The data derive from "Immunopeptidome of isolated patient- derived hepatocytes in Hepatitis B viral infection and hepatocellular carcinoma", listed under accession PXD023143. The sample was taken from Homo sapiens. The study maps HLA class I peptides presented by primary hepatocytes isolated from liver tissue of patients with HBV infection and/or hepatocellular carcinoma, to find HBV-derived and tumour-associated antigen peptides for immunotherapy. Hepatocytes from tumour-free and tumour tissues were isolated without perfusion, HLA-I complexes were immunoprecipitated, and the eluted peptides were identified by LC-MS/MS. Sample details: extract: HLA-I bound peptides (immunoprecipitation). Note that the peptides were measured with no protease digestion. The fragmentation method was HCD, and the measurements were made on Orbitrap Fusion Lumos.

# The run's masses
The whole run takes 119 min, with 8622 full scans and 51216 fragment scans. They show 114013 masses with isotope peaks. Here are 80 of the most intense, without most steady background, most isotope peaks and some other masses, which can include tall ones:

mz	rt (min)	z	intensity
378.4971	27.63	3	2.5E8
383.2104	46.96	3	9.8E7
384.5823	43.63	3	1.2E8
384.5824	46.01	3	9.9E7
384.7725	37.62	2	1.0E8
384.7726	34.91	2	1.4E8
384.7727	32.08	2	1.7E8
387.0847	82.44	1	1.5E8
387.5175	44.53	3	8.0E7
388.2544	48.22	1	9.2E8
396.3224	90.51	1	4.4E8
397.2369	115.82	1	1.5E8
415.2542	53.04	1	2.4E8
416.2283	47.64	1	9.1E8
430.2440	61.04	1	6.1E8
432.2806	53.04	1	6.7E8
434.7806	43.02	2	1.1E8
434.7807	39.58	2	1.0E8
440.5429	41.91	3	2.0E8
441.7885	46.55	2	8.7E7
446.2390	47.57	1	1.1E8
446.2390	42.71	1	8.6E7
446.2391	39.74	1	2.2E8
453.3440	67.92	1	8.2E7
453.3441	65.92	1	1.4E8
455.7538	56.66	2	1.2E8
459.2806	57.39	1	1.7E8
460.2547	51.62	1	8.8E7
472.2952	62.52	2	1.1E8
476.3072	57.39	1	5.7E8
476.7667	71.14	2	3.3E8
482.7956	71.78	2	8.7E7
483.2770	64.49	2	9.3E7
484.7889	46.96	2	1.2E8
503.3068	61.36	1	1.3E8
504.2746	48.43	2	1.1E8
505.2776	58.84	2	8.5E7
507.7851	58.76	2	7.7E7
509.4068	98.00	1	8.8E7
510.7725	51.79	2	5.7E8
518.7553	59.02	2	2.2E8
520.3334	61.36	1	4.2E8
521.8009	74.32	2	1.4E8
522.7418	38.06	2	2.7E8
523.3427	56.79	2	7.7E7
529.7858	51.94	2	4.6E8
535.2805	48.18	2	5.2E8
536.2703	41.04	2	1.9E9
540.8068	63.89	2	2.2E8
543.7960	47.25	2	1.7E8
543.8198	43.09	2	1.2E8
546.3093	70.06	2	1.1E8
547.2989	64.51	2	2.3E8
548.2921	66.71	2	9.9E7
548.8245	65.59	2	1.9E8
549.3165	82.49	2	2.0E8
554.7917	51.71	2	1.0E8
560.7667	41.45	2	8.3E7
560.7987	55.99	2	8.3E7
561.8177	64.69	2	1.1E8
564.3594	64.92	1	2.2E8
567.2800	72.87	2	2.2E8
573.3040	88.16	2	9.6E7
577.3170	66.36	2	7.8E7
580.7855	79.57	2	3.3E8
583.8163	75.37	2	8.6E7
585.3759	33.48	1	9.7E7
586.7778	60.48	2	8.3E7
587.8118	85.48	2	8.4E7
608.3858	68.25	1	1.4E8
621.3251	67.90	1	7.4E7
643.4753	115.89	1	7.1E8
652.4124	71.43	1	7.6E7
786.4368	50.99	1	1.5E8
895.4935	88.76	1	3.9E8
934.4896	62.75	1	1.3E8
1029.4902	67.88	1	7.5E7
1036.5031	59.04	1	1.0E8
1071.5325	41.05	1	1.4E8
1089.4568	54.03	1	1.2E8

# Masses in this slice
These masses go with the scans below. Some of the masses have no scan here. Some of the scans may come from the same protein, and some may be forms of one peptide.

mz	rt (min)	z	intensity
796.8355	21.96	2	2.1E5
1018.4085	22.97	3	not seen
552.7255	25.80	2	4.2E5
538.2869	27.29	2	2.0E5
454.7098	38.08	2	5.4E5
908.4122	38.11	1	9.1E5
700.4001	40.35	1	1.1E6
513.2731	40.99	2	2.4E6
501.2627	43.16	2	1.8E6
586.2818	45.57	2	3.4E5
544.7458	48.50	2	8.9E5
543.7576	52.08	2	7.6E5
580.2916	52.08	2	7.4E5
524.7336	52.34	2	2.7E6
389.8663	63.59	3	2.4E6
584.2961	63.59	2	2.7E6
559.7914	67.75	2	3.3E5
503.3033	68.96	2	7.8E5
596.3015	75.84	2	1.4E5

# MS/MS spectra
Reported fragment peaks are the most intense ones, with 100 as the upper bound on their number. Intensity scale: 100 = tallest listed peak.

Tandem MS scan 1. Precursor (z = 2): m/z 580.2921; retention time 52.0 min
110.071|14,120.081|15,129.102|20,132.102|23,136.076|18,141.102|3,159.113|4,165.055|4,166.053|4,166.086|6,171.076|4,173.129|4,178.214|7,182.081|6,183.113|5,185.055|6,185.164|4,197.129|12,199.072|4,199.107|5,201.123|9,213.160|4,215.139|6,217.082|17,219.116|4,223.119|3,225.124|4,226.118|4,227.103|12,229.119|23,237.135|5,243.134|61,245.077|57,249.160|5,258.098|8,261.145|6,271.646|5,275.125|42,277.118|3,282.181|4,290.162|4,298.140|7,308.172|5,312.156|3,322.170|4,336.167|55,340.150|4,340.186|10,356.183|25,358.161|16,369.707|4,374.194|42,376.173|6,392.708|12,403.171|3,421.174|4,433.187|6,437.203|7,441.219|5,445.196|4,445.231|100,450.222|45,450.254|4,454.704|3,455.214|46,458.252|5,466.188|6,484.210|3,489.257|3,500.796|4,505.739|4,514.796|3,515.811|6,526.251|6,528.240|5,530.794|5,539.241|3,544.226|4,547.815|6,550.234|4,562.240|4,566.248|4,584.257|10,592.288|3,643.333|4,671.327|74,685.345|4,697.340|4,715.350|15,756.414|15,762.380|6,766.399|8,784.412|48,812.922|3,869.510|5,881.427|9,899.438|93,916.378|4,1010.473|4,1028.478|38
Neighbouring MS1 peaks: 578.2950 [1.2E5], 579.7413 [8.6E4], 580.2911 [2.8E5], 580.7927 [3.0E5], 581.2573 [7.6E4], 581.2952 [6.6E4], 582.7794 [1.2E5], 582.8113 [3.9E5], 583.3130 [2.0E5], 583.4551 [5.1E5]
Possible sequences:
1. HHVAPELDEL (confidence 99%)
From: RILP-like protein 1 (RILPL1, Q5EBL4)
Marked peaks: 132.102 y1 | 261.145 y2 | 376.173 y3 | 489.257 y4 | 715.350 y6 | 275.125 b2 | 374.194 b3 | 445.231 b4 | 271.646 b5++ | 671.327 b6 | 336.167 b6++ | 784.412 b7 | 392.708 b7++ | 899.438 b8 | 450.222 b8++ | 1028.478 b9 | 243.134 y2-H2O | 358.161 y3-H2O | 697.340 y6-H2O | 356.183 b3-H2O | 766.399 b7-H2O | 881.427 b8-H2O | 441.219 b8-H2O++ | 1010.473 b9-H2O | 505.739 b9-H2O++ | 643.333 a6 | 756.414 a7 | 199.107 int PE-CO | 201.123 int LD-CO | 217.082 int DE-CO | 227.103 int PE | 229.119 int LD | 237.135 int HV | 245.077 int DE | 298.140 int APE | 308.172 int HVA | 340.186 int PEL | 455.214 int PELD | 584.257 int PELDE | 110.071 immonium H

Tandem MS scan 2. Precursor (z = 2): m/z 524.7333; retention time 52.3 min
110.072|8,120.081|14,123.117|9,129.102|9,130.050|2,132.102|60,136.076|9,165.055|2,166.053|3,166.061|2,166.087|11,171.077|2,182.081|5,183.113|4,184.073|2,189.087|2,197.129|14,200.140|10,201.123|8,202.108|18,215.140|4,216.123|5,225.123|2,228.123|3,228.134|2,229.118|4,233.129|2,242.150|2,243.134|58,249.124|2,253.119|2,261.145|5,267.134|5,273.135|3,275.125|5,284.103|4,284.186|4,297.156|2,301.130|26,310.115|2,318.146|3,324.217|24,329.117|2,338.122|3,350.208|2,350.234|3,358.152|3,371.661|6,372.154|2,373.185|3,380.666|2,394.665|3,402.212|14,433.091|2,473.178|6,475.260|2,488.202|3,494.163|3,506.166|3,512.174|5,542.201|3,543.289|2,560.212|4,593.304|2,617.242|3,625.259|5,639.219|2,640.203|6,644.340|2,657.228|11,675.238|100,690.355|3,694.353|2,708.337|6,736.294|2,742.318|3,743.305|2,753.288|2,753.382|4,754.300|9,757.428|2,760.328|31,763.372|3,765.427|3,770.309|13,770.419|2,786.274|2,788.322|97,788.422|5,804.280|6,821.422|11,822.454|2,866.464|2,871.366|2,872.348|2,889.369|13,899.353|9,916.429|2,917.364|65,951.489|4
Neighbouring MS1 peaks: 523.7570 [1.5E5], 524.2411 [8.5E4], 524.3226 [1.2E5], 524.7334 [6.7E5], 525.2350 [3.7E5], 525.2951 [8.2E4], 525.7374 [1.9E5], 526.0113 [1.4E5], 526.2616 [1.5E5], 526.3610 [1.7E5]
Possible sequences:
1. LDGDSHYEI (confidence 60%)
From: Zinc finger FYVE domain-containing protein 21 (ZFYVE21, Q9BQ24), if the peptide is right
Marked peaks: 132.102 y1 | 261.145 y2 | 229.118 b2 | 488.202 b5 | 625.259 b6 | 788.322 b7 | 394.665 b7++ | 917.364 b8 | 243.134 y2-H2O | 770.309 b7-H2O | 899.353 b8-H2O | 201.123 a2 | 760.328 a7 | 889.369 a8 | 110.072 immonium H | 136.076 immonium Y

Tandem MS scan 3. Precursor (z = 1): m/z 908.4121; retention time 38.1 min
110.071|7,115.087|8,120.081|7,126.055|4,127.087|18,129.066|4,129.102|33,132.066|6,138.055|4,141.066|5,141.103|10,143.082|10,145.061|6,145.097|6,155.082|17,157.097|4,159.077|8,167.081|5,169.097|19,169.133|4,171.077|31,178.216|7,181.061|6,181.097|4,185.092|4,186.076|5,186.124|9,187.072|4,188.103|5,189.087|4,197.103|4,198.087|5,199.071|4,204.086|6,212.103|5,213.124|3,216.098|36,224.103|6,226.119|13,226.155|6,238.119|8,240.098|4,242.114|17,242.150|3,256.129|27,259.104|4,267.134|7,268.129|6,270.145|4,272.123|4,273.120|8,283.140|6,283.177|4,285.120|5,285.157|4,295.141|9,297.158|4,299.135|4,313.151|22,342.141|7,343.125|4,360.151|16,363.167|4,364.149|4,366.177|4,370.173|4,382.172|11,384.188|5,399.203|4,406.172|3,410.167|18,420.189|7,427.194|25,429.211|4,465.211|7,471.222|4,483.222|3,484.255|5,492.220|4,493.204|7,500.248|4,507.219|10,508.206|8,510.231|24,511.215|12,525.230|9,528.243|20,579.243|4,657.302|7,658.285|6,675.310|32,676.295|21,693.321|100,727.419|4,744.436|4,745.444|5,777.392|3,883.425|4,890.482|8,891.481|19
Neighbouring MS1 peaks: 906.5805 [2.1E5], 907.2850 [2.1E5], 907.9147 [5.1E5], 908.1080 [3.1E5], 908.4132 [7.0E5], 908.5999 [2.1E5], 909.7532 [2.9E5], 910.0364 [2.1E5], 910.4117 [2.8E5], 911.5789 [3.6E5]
Possible sequences:
1. SQPASGNTF (confidence 99%)
From: Ubiquitin-associated protein 2-like (UBAP2L, Q14157)
Marked peaks: 267.134 y2 | 525.230 y5 | 693.321 y7 | 216.098 b2 | 313.151 b3 | 384.188 b4 | 471.222 b5 | 528.243 b6 | 363.167 y3-H2O | 420.189 y4-H2O | 507.219 y5-H2O | 508.206 y5-NH3 | 579.243 y6-NH3 | 675.310 y7-H2O | 676.295 y7-NH3 | 366.177 b4-H2O | 510.231 b6-H2O | 511.215 b6-NH3 | 188.103 a2 | 285.157 a3 | 500.248 a6 | 238.119 int PAS-H2O | 256.129 int PAS | 259.104 int SGN | 273.120 int GNT | 297.158 int QPA | 360.151 int SGNT | 427.194 int PASGN | 120.081 immonium F

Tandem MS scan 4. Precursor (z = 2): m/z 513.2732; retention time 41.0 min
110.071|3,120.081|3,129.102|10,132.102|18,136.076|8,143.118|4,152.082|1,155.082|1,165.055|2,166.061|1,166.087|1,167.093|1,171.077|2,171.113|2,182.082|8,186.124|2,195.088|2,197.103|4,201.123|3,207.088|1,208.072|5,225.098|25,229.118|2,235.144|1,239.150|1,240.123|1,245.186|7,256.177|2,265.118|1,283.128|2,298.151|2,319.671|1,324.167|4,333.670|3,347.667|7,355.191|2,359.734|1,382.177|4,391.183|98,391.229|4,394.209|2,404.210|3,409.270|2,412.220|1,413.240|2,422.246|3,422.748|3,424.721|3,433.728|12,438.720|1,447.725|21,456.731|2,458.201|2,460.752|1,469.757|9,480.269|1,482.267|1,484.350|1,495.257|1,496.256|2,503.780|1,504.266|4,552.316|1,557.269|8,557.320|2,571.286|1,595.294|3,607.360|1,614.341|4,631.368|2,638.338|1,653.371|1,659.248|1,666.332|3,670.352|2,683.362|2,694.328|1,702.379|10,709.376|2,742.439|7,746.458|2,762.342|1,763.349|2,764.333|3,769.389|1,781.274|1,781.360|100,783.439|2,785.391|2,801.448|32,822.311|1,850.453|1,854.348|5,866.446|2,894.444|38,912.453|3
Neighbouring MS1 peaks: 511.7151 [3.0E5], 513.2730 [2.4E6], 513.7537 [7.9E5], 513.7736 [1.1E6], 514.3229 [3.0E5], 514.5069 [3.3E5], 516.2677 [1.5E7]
Possible sequences:
1. SHVRDADLL (confidence 99%)
From: EH domain-binding protein 1-like protein 1 (EHBP1L1, Q8N3D4)
Marked peaks: 132.102 y1 | 245.186 y2 | 702.379 y6 | 801.448 y7 | 469.757 y8++ | 225.098 b2 | 324.167 b3 | 480.269 b4 | 595.294 b5 | 298.151 b5++ | 666.332 b6 | 333.670 b6++ | 781.360 b7 | 391.183 b7++ | 894.444 b8 | 447.725 b8++ | 413.240 y4-H2O | 783.439 y7-H2O | 460.752 y8-H2O++ | 207.088 b2-H2O | 763.349 b7-H2O | 764.333 b7-NH3 | 382.177 b7-H2O++ | 438.720 b8-H2O++ | 197.103 a2 | 638.338 a6 | 866.446 a8 | 504.266 p-H2O++ | 201.123 int DL-CO | 229.118 int DL | 458.201 int RDAD | 110.071 immonium H
Likely interfering peptide: RVPGFGKTY, charge 2, m/z 512.78; its peaks: 182.082 y1 | 256.177 b2 | 283.128 y2 | 557.320 b5 | 614.341 b6 | 742.439 b7 | 769.389 y7

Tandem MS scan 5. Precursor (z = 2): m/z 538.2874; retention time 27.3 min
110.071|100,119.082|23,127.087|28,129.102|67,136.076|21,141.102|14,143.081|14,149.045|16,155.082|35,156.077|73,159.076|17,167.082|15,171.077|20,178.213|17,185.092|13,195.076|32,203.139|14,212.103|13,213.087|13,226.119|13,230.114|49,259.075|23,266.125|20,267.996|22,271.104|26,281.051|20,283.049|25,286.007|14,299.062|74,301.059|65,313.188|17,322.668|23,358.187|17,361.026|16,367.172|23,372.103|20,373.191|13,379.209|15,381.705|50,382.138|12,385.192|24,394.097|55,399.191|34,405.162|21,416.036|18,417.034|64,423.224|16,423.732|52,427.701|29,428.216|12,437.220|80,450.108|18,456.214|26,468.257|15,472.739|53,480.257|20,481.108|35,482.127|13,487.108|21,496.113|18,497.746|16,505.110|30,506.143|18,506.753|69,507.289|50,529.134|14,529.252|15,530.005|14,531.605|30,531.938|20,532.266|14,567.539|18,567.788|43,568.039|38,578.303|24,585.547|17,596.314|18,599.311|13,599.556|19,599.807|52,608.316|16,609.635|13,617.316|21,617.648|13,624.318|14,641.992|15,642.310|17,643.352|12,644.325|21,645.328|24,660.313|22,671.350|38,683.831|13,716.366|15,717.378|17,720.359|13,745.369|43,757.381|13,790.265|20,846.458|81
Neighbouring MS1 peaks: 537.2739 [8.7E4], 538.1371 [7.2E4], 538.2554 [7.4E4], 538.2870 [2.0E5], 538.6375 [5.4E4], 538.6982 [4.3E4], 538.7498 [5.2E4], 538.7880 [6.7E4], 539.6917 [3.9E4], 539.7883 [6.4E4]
Possible sequences:
1. TQHLQHQAL (confidence 99%)
From: WASH complex subunit 4 (WASHC4, Q2M389)
Marked peaks: 203.139 y2 | 468.257 y4 | 596.314 y5 | 846.458 y7 | 423.732 y7++ | 230.114 b2 | 367.172 b3 | 480.257 b4 | 608.316 b5 | 745.369 b6 | 373.191 b6++ | 437.220 b7++ | 472.739 b8++ | 313.188 y3-H2O | 226.119 y4-NH3++ | 212.103 b2-H2O | 213.087 b2-NH3 | 428.216 b7-H2O++ | 717.378 a6 | 379.209 int QHL | 110.071 immonium H

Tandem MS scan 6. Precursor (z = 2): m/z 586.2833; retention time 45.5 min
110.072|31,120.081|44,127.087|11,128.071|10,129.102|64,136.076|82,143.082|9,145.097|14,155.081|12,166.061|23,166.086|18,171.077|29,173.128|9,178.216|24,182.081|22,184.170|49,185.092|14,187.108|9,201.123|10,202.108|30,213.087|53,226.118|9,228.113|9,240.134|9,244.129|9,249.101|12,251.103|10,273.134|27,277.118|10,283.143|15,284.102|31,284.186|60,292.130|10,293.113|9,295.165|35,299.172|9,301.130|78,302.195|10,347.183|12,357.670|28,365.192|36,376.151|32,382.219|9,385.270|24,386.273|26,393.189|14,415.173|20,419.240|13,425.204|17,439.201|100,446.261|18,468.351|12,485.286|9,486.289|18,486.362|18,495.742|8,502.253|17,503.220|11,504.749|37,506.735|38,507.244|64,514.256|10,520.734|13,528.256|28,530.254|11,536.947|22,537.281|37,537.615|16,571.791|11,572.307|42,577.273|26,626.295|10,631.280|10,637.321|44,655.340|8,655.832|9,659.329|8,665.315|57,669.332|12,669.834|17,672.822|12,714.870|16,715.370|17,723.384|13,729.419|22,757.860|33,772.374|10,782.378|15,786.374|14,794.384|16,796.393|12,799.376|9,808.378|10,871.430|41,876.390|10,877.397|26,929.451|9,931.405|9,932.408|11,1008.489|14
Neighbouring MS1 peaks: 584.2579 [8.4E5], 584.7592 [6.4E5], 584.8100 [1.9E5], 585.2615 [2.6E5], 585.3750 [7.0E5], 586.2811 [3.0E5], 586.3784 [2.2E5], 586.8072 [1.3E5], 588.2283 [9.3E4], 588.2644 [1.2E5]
Possible sequences:
1. YHNLHPDYI (confidence 99%)
From: DNA excision repair protein ERCC-1 (ERCC1, P07992)
Marked peaks: 295.165 y2 | 507.244 y4 | 871.430 y7 | 1008.489 y8 | 504.749 y8++ | 301.130 b2 | 415.173 b3 | 528.256 b4 | 665.315 b5 | 877.397 b7 | 439.201 b7++ | 520.734 b8++ | 626.295 y5-H2O | 495.742 y8-H2O++ | 273.134 a2 | 637.321 a5 | 577.273 p-H2O++ | 365.192 int HNL | 376.151 int PDY | 502.253 int HNLH | 110.072 immonium H | 136.076 immonium Y

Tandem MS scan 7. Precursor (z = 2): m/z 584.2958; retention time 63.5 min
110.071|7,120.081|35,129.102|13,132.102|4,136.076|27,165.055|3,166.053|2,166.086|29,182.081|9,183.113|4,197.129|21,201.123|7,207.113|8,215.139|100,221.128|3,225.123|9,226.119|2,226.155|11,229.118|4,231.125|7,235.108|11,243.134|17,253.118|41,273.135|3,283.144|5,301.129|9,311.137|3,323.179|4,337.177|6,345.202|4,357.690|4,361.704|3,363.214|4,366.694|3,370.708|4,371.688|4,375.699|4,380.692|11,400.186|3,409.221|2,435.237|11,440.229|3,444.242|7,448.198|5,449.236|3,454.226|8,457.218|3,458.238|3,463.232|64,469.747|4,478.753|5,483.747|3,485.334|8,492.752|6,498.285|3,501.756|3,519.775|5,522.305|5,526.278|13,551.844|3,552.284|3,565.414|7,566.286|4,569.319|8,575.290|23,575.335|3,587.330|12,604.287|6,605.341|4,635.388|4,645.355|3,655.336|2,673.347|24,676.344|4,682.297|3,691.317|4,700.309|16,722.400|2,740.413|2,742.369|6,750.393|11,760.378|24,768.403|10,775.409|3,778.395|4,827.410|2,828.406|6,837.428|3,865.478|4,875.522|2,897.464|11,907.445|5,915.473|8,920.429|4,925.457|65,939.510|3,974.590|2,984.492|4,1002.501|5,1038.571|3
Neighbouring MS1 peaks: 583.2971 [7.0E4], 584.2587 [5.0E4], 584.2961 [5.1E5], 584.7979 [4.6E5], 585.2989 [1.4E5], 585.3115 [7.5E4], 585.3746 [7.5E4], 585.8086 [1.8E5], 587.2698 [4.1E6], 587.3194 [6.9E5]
Possible sequences:
1. ELPKHYFSF (confidence 99%)
From: NF-kappa-B inhibitor-interacting Ras-like protein 1 (NKIRAS1, Q9NYS0)
Marked peaks: 166.086 y1 | 253.118 y2 | 400.186 y3 | 700.309 y5 | 828.406 y6 | 925.457 y7 | 463.232 y7++ | 519.775 y8++ | 243.134 b2 | 605.341 b5 | 768.403 b6 | 915.473 b7 | 458.238 b7++ | 1002.501 b8 | 501.756 b8++ | 235.108 y2-H2O | 682.297 y5-H2O | 907.445 y7-H2O | 454.226 y7-H2O++ | 225.123 b2-H2O | 587.330 b5-H2O | 750.393 b6-H2O | 375.699 b6-H2O++ | 897.464 b7-H2O | 449.236 b7-H2O++ | 984.492 b8-H2O | 492.752 b8-H2O++ | 215.139 a2 | 740.413 a6 | 575.290 p-H2O++ | 226.155 int PK | 273.135 int HY-CO | 283.144 int YF-CO | 301.129 int HY | 311.137 int YF | 363.214 int PKH | 448.198 int HYF | 526.278 int PKHY | 673.347 int PKHYF | 760.378 int PKHYFS | 110.071 immonium H | 120.081 immonium F | 136.076 immonium Y

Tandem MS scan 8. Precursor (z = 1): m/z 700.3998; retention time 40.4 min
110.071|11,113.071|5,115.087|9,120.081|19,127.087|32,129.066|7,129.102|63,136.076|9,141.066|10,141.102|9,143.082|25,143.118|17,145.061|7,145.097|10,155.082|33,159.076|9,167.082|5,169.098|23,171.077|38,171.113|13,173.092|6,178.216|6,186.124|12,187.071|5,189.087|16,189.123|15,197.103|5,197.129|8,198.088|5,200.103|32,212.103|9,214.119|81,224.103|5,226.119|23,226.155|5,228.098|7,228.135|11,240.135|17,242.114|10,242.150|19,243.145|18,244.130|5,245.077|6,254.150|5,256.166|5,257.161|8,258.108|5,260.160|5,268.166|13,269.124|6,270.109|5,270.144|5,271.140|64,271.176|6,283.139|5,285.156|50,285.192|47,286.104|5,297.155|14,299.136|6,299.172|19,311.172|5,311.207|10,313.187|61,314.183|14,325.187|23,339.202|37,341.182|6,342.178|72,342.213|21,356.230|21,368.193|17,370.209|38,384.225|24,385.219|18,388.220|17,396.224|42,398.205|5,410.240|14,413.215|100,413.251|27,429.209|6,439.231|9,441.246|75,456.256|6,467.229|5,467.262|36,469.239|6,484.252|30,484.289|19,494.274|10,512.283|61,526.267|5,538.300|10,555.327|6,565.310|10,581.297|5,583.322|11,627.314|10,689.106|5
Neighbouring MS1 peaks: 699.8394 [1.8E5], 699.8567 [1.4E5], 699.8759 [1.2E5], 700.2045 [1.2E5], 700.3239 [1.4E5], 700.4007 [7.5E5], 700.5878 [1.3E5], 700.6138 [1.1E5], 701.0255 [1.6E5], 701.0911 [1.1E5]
Possible sequences:
1. GVGVGAAAV (confidence 85%)
From: Transcription factor SOX-1 (SOX1, O00570)
Marked peaks: 189.123 y2 | 260.160 y3 | 388.220 y5 | 214.119 b3 | 313.187 b4 | 370.209 b5 | 441.246 b6 | 512.283 b7 | 583.322 b8 | 171.113 y2-H2O | 242.150 y3-H2O | 494.274 b7-H2O | 565.310 b8-H2O | 129.102 a2 | 186.124 a3 | 285.192 a4 | 342.213 a5 | 413.251 a6 | 484.289 a7 | 555.327 a8 | 200.103 int GAA | 228.135 int VGA | 256.166 int VGV | 271.140 int GAAA | 285.156 int GVGA | 299.172 int VGAA

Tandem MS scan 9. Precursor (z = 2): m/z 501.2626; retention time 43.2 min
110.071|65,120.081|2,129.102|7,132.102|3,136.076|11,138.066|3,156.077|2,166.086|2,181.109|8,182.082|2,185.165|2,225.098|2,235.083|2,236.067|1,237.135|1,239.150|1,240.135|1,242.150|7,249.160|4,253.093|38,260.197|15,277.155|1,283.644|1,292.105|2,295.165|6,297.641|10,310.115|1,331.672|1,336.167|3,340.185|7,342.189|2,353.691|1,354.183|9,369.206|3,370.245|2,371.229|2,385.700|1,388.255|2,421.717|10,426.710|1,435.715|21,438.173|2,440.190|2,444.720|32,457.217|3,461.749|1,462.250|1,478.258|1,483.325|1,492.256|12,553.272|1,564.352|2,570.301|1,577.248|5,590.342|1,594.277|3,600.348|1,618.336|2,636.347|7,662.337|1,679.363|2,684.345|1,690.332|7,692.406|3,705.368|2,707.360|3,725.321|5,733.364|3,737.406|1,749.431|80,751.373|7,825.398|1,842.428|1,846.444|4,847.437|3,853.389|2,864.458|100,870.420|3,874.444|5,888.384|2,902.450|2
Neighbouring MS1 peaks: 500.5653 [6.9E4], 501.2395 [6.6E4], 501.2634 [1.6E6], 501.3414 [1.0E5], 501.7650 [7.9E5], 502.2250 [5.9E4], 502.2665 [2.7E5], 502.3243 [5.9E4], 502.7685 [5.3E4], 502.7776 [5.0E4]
Possible sequences:
1. HDGQRIYI (confidence 99%)
From: Kelch domain-containing protein 10 (KLHDC10, Q6PID8)
Marked peaks: 132.102 y1 | 295.165 y2 | 564.352 y4 | 692.406 y5 | 749.431 y6 | 864.458 y7 | 253.093 b2 | 310.115 b3 | 438.173 b4 | 594.277 b5 | 297.641 b5++ | 707.360 b6 | 354.183 b6++ | 870.420 b7 | 435.715 b7++ | 277.155 y2-H2O | 846.444 y7-H2O | 847.437 y7-NH3 | 235.083 b2-H2O | 292.105 b3-H2O | 577.248 b5-NH3 | 690.332 b6-NH3 | 853.389 b7-NH3 | 426.710 b7-H2O++ | 225.098 a2 | 679.363 a6 | 842.428 a7 | 492.256 p-H2O++ | 342.189 int GQR | 457.217 int DGQR | 110.071 immonium H | 136.076 immonium Y

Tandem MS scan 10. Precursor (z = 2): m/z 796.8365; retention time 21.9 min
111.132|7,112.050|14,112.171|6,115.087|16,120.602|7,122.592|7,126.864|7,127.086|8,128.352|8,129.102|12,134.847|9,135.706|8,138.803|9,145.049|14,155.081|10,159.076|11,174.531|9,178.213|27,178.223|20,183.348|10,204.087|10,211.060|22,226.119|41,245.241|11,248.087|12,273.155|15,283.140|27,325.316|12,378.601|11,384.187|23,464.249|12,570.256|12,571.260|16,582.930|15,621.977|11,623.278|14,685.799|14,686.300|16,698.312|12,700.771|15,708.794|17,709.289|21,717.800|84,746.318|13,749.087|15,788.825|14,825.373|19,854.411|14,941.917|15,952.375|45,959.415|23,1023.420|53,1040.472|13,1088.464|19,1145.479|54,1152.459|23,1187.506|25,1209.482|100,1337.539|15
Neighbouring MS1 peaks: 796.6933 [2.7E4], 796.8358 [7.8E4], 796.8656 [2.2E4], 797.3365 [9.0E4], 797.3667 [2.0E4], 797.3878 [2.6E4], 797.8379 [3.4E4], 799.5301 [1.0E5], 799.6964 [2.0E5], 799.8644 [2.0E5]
Possible sequences: unassigned

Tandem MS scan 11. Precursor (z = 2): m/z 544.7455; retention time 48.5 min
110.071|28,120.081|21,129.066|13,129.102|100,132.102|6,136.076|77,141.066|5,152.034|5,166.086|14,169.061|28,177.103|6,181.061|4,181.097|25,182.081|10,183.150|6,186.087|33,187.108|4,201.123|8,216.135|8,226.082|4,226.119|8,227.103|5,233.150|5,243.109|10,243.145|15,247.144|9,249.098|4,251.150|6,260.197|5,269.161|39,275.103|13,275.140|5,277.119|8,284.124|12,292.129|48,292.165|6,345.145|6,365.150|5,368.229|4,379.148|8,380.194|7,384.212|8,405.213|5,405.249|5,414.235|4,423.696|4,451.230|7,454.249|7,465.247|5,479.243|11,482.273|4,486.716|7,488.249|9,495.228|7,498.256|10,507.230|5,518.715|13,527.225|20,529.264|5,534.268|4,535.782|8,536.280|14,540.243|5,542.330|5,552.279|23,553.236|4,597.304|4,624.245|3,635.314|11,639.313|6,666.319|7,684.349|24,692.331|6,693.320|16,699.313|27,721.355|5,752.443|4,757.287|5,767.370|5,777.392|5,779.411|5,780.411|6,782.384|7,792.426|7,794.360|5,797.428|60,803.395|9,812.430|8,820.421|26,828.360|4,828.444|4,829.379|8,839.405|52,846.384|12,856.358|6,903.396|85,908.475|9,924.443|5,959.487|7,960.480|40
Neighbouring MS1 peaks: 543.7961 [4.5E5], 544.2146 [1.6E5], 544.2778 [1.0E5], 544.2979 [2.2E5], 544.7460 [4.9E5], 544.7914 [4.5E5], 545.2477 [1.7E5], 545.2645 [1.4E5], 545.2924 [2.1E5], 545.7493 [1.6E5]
Possible sequences:
1. GQGFM[Oxidation]TREF (confidence 99%)
From: Peroxisome proliferator-activated receptor gamma (PPARG, P37231)
Marked peaks: 166.086 y1 | 451.230 y3 | 552.279 y4 | 699.313 y5 | 846.384 y6 | 423.696 y6++ | 903.396 y7 | 186.087 b2 | 243.109 b3 | 794.360 b7 | 277.119 y2-H2O | 534.268 y4-H2O | 635.314 y5-CH4SO | 782.384 y6-CH4SO | 839.405 y7-CH4SO | 507.230 y8-H2O++ | 169.061 b2-NH3 | 226.082 b3-NH3 | 120.081 immonium F

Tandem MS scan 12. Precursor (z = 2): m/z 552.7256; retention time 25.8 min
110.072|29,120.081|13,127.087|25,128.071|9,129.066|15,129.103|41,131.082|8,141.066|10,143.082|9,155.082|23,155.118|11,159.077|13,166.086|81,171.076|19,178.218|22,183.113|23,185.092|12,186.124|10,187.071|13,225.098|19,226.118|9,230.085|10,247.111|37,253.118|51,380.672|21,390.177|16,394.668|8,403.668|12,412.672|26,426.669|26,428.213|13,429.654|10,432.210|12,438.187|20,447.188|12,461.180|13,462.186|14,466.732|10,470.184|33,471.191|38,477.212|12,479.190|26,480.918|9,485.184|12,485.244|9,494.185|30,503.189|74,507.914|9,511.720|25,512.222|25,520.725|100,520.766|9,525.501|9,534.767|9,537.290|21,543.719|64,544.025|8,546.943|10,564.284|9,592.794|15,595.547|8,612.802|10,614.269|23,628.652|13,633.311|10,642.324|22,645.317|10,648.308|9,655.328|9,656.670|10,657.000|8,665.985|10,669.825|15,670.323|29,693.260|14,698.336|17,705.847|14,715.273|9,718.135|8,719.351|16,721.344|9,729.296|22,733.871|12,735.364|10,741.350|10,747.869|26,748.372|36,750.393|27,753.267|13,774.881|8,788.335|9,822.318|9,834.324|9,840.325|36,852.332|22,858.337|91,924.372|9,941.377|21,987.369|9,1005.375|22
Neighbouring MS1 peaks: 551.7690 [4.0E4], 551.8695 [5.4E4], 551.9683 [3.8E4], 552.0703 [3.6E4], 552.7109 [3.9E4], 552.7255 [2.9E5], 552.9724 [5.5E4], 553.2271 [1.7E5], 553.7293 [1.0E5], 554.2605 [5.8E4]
Possible sequences:
1. VM[Oxidation]EDHSHSF (confidence 99%)
From: Peroxisome proliferator-activated receptor gamma (PPARG, P37231)
Marked peaks: 166.086 y1 | 253.118 y2 | 390.177 y3 | 477.212 y4 | 614.269 y5 | 729.296 y6 | 858.337 y7 | 1005.375 y8 | 503.189 y8++ | 247.111 b2 | 715.273 b6 | 852.332 b7 | 426.669 b7++ | 470.184 b8++ | 840.325 y7-H2O | 941.377 y8-CH4SO | 987.369 y8-H2O | 471.191 y8-CH4SO++ | 494.185 y8-H2O++ | 183.113 b2-CH4SO | 788.335 b7-CH4SO | 834.324 b7-H2O | 461.180 b8-H2O++ | 520.725 p-CH4SO++ | 543.719 p-H2O++ | 110.072 immonium H | 120.081 immonium F

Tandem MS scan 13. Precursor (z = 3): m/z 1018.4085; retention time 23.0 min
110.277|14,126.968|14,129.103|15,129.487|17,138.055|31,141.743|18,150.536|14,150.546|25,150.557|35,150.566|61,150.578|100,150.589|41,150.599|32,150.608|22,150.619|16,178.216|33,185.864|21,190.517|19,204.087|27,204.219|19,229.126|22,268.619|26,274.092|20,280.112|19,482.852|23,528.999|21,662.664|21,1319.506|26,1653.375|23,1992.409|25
Possible sequences: not identified

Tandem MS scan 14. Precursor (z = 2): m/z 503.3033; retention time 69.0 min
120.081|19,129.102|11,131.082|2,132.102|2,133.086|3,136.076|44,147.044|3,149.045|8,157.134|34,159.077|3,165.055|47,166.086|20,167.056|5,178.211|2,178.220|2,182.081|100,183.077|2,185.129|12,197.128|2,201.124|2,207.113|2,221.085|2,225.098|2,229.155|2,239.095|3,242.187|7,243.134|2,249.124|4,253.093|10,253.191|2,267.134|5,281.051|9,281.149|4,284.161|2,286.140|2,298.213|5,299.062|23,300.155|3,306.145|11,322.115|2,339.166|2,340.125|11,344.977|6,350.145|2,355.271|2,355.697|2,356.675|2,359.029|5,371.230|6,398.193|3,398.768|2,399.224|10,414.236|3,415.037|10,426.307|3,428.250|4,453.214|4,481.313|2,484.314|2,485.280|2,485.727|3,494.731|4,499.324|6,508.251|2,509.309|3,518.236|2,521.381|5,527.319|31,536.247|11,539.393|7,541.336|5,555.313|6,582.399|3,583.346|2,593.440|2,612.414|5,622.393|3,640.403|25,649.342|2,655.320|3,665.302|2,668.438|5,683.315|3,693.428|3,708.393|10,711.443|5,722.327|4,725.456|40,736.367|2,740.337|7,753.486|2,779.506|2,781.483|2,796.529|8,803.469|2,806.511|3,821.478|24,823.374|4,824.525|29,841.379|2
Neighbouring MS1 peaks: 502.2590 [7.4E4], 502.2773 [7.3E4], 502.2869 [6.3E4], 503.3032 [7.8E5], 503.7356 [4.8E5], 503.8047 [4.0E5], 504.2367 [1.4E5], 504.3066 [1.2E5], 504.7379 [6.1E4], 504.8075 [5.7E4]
Possible sequences:
1. ALLKIEGVY (confidence 99%)
From: Large ribosomal subunit protein eL33 (RPL35A, P18077)
Marked peaks: 182.081 y1 | 281.149 y2 | 708.393 y6 | 821.478 y7 | 185.129 b2 | 298.213 b3 | 426.307 b4 | 539.393 b5 | 668.438 b6 | 725.456 b7 | 824.525 b8 | 803.469 y7-H2O | 521.381 b5-H2O | 806.511 b8-H2O | 157.134 a2 | 796.529 a8 | 242.187 int LK | 243.134 int IE | 286.140 int EGV | 300.155 int IEG | 355.271 int LLK | 371.230 int KIE | 399.224 int IEGV | 428.250 int KIEG | 484.314 int LKIE | 136.076 immonium Y
Likely interfering peptide: DHSPVFGTF, charge 2, m/z 503.74; its peaks: 166.086 y1 | 253.093 b2 | 267.134 y2 | 340.125 b3 | 536.247 b5 | 683.315 b6 | 740.337 b7

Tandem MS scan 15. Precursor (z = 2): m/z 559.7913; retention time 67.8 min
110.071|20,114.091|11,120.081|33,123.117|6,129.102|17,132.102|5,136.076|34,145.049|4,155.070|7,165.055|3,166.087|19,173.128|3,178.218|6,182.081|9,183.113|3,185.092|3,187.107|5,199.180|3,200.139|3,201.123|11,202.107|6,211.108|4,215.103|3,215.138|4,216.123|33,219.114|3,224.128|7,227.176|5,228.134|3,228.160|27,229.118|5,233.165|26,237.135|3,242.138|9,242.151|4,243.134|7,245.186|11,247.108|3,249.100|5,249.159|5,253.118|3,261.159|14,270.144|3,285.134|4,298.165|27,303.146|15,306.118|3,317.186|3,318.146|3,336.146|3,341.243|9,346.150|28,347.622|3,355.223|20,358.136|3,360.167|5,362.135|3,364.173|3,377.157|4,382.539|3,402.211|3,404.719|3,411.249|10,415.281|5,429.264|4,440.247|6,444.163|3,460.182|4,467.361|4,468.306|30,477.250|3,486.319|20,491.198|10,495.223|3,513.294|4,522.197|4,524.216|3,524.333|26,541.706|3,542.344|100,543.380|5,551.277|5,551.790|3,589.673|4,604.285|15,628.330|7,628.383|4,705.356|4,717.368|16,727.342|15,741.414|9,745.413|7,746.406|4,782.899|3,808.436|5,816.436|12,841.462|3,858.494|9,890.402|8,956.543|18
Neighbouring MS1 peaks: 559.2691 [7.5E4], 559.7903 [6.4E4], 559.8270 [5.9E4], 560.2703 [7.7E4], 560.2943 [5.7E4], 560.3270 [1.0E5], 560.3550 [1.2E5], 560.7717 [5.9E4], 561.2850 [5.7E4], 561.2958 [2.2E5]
Possible sequences:
1. [Gln->pyro-Glu]-QQHNLIVHF (confidence 99%)
From: Kelch-like protein 4 (KLHL4, Q9C0H6)
Marked peaks: 166.087 y1 | 303.146 y2 | 402.211 y3 | 628.383 y5 | 440.247 y7++ | 377.157 b3 | 491.198 b4 | 604.285 b5 | 717.368 b6 | 816.436 b7 | 477.250 b8++ | 285.134 y2-H2O | 551.277 p-NH3++ | 110.071 immonium H | 120.081 immonium F

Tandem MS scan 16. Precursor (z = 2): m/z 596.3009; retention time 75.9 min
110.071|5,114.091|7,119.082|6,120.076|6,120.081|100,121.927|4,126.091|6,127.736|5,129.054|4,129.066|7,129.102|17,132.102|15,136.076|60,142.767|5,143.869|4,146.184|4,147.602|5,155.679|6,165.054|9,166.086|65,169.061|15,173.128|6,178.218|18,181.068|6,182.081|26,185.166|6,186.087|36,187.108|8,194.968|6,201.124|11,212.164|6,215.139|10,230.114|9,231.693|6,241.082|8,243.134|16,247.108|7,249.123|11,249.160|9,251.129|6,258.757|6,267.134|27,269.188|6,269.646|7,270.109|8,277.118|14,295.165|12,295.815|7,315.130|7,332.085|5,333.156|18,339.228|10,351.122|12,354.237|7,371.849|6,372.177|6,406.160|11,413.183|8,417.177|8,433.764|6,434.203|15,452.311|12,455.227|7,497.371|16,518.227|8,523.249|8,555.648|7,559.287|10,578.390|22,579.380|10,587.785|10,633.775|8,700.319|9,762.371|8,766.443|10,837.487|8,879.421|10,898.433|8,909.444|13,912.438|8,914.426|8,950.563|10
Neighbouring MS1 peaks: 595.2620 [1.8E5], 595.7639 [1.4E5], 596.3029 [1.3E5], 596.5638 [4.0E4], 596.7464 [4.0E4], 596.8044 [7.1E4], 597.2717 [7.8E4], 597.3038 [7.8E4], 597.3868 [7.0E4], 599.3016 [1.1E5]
Possible sequences: unknown

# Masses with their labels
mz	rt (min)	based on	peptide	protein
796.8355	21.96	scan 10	unknown	-
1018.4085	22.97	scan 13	unknown	-
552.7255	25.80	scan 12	VM[Oxidation]EDHSHSF	PPARG
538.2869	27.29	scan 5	TQHLQHQAL	WASHC4
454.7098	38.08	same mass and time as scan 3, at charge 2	SQPASGNTF	UBAP2L
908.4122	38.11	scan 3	SQPASGNTF	UBAP2L
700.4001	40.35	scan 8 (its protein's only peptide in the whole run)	GVGVGAAAV	SOX1 (rests on one peptide)
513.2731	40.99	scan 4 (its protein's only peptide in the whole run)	SHVRDADLL	EHBP1L1 (rests on one peptide)
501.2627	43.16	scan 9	HDGQRIYI	KLHDC10
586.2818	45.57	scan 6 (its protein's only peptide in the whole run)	YHNLHPDYI	ERCC1 (rests on one peptide)
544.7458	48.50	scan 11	GQGFM[Oxidation]TREF	PPARG
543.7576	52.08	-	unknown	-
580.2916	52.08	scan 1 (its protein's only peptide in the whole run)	HHVAPELDEL	RILPL1 (rests on one peptide)
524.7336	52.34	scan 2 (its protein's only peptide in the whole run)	LDGDSHYEI (uncertain)	ZFYVE21, if the peptide is right (rests on one peptide)
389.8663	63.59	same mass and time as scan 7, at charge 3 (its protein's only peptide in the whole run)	ELPKHYFSF	NKIRAS1 (rests on one peptide)
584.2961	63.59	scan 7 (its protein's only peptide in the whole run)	ELPKHYFSF	NKIRAS1 (rests on one peptide)
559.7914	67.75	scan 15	[Gln->pyro-Glu]-QQHNLIVHF	KLHL4
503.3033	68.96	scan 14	ALLKIEGVY	RPL35A
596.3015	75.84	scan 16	unknown	-

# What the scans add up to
- Scans 11 and 12: 2 peptides of Peroxisome proliferator-activated receptor gamma (PPARG, P37231). These scans cover residues 52-60 and 372-380 of its 505 residues.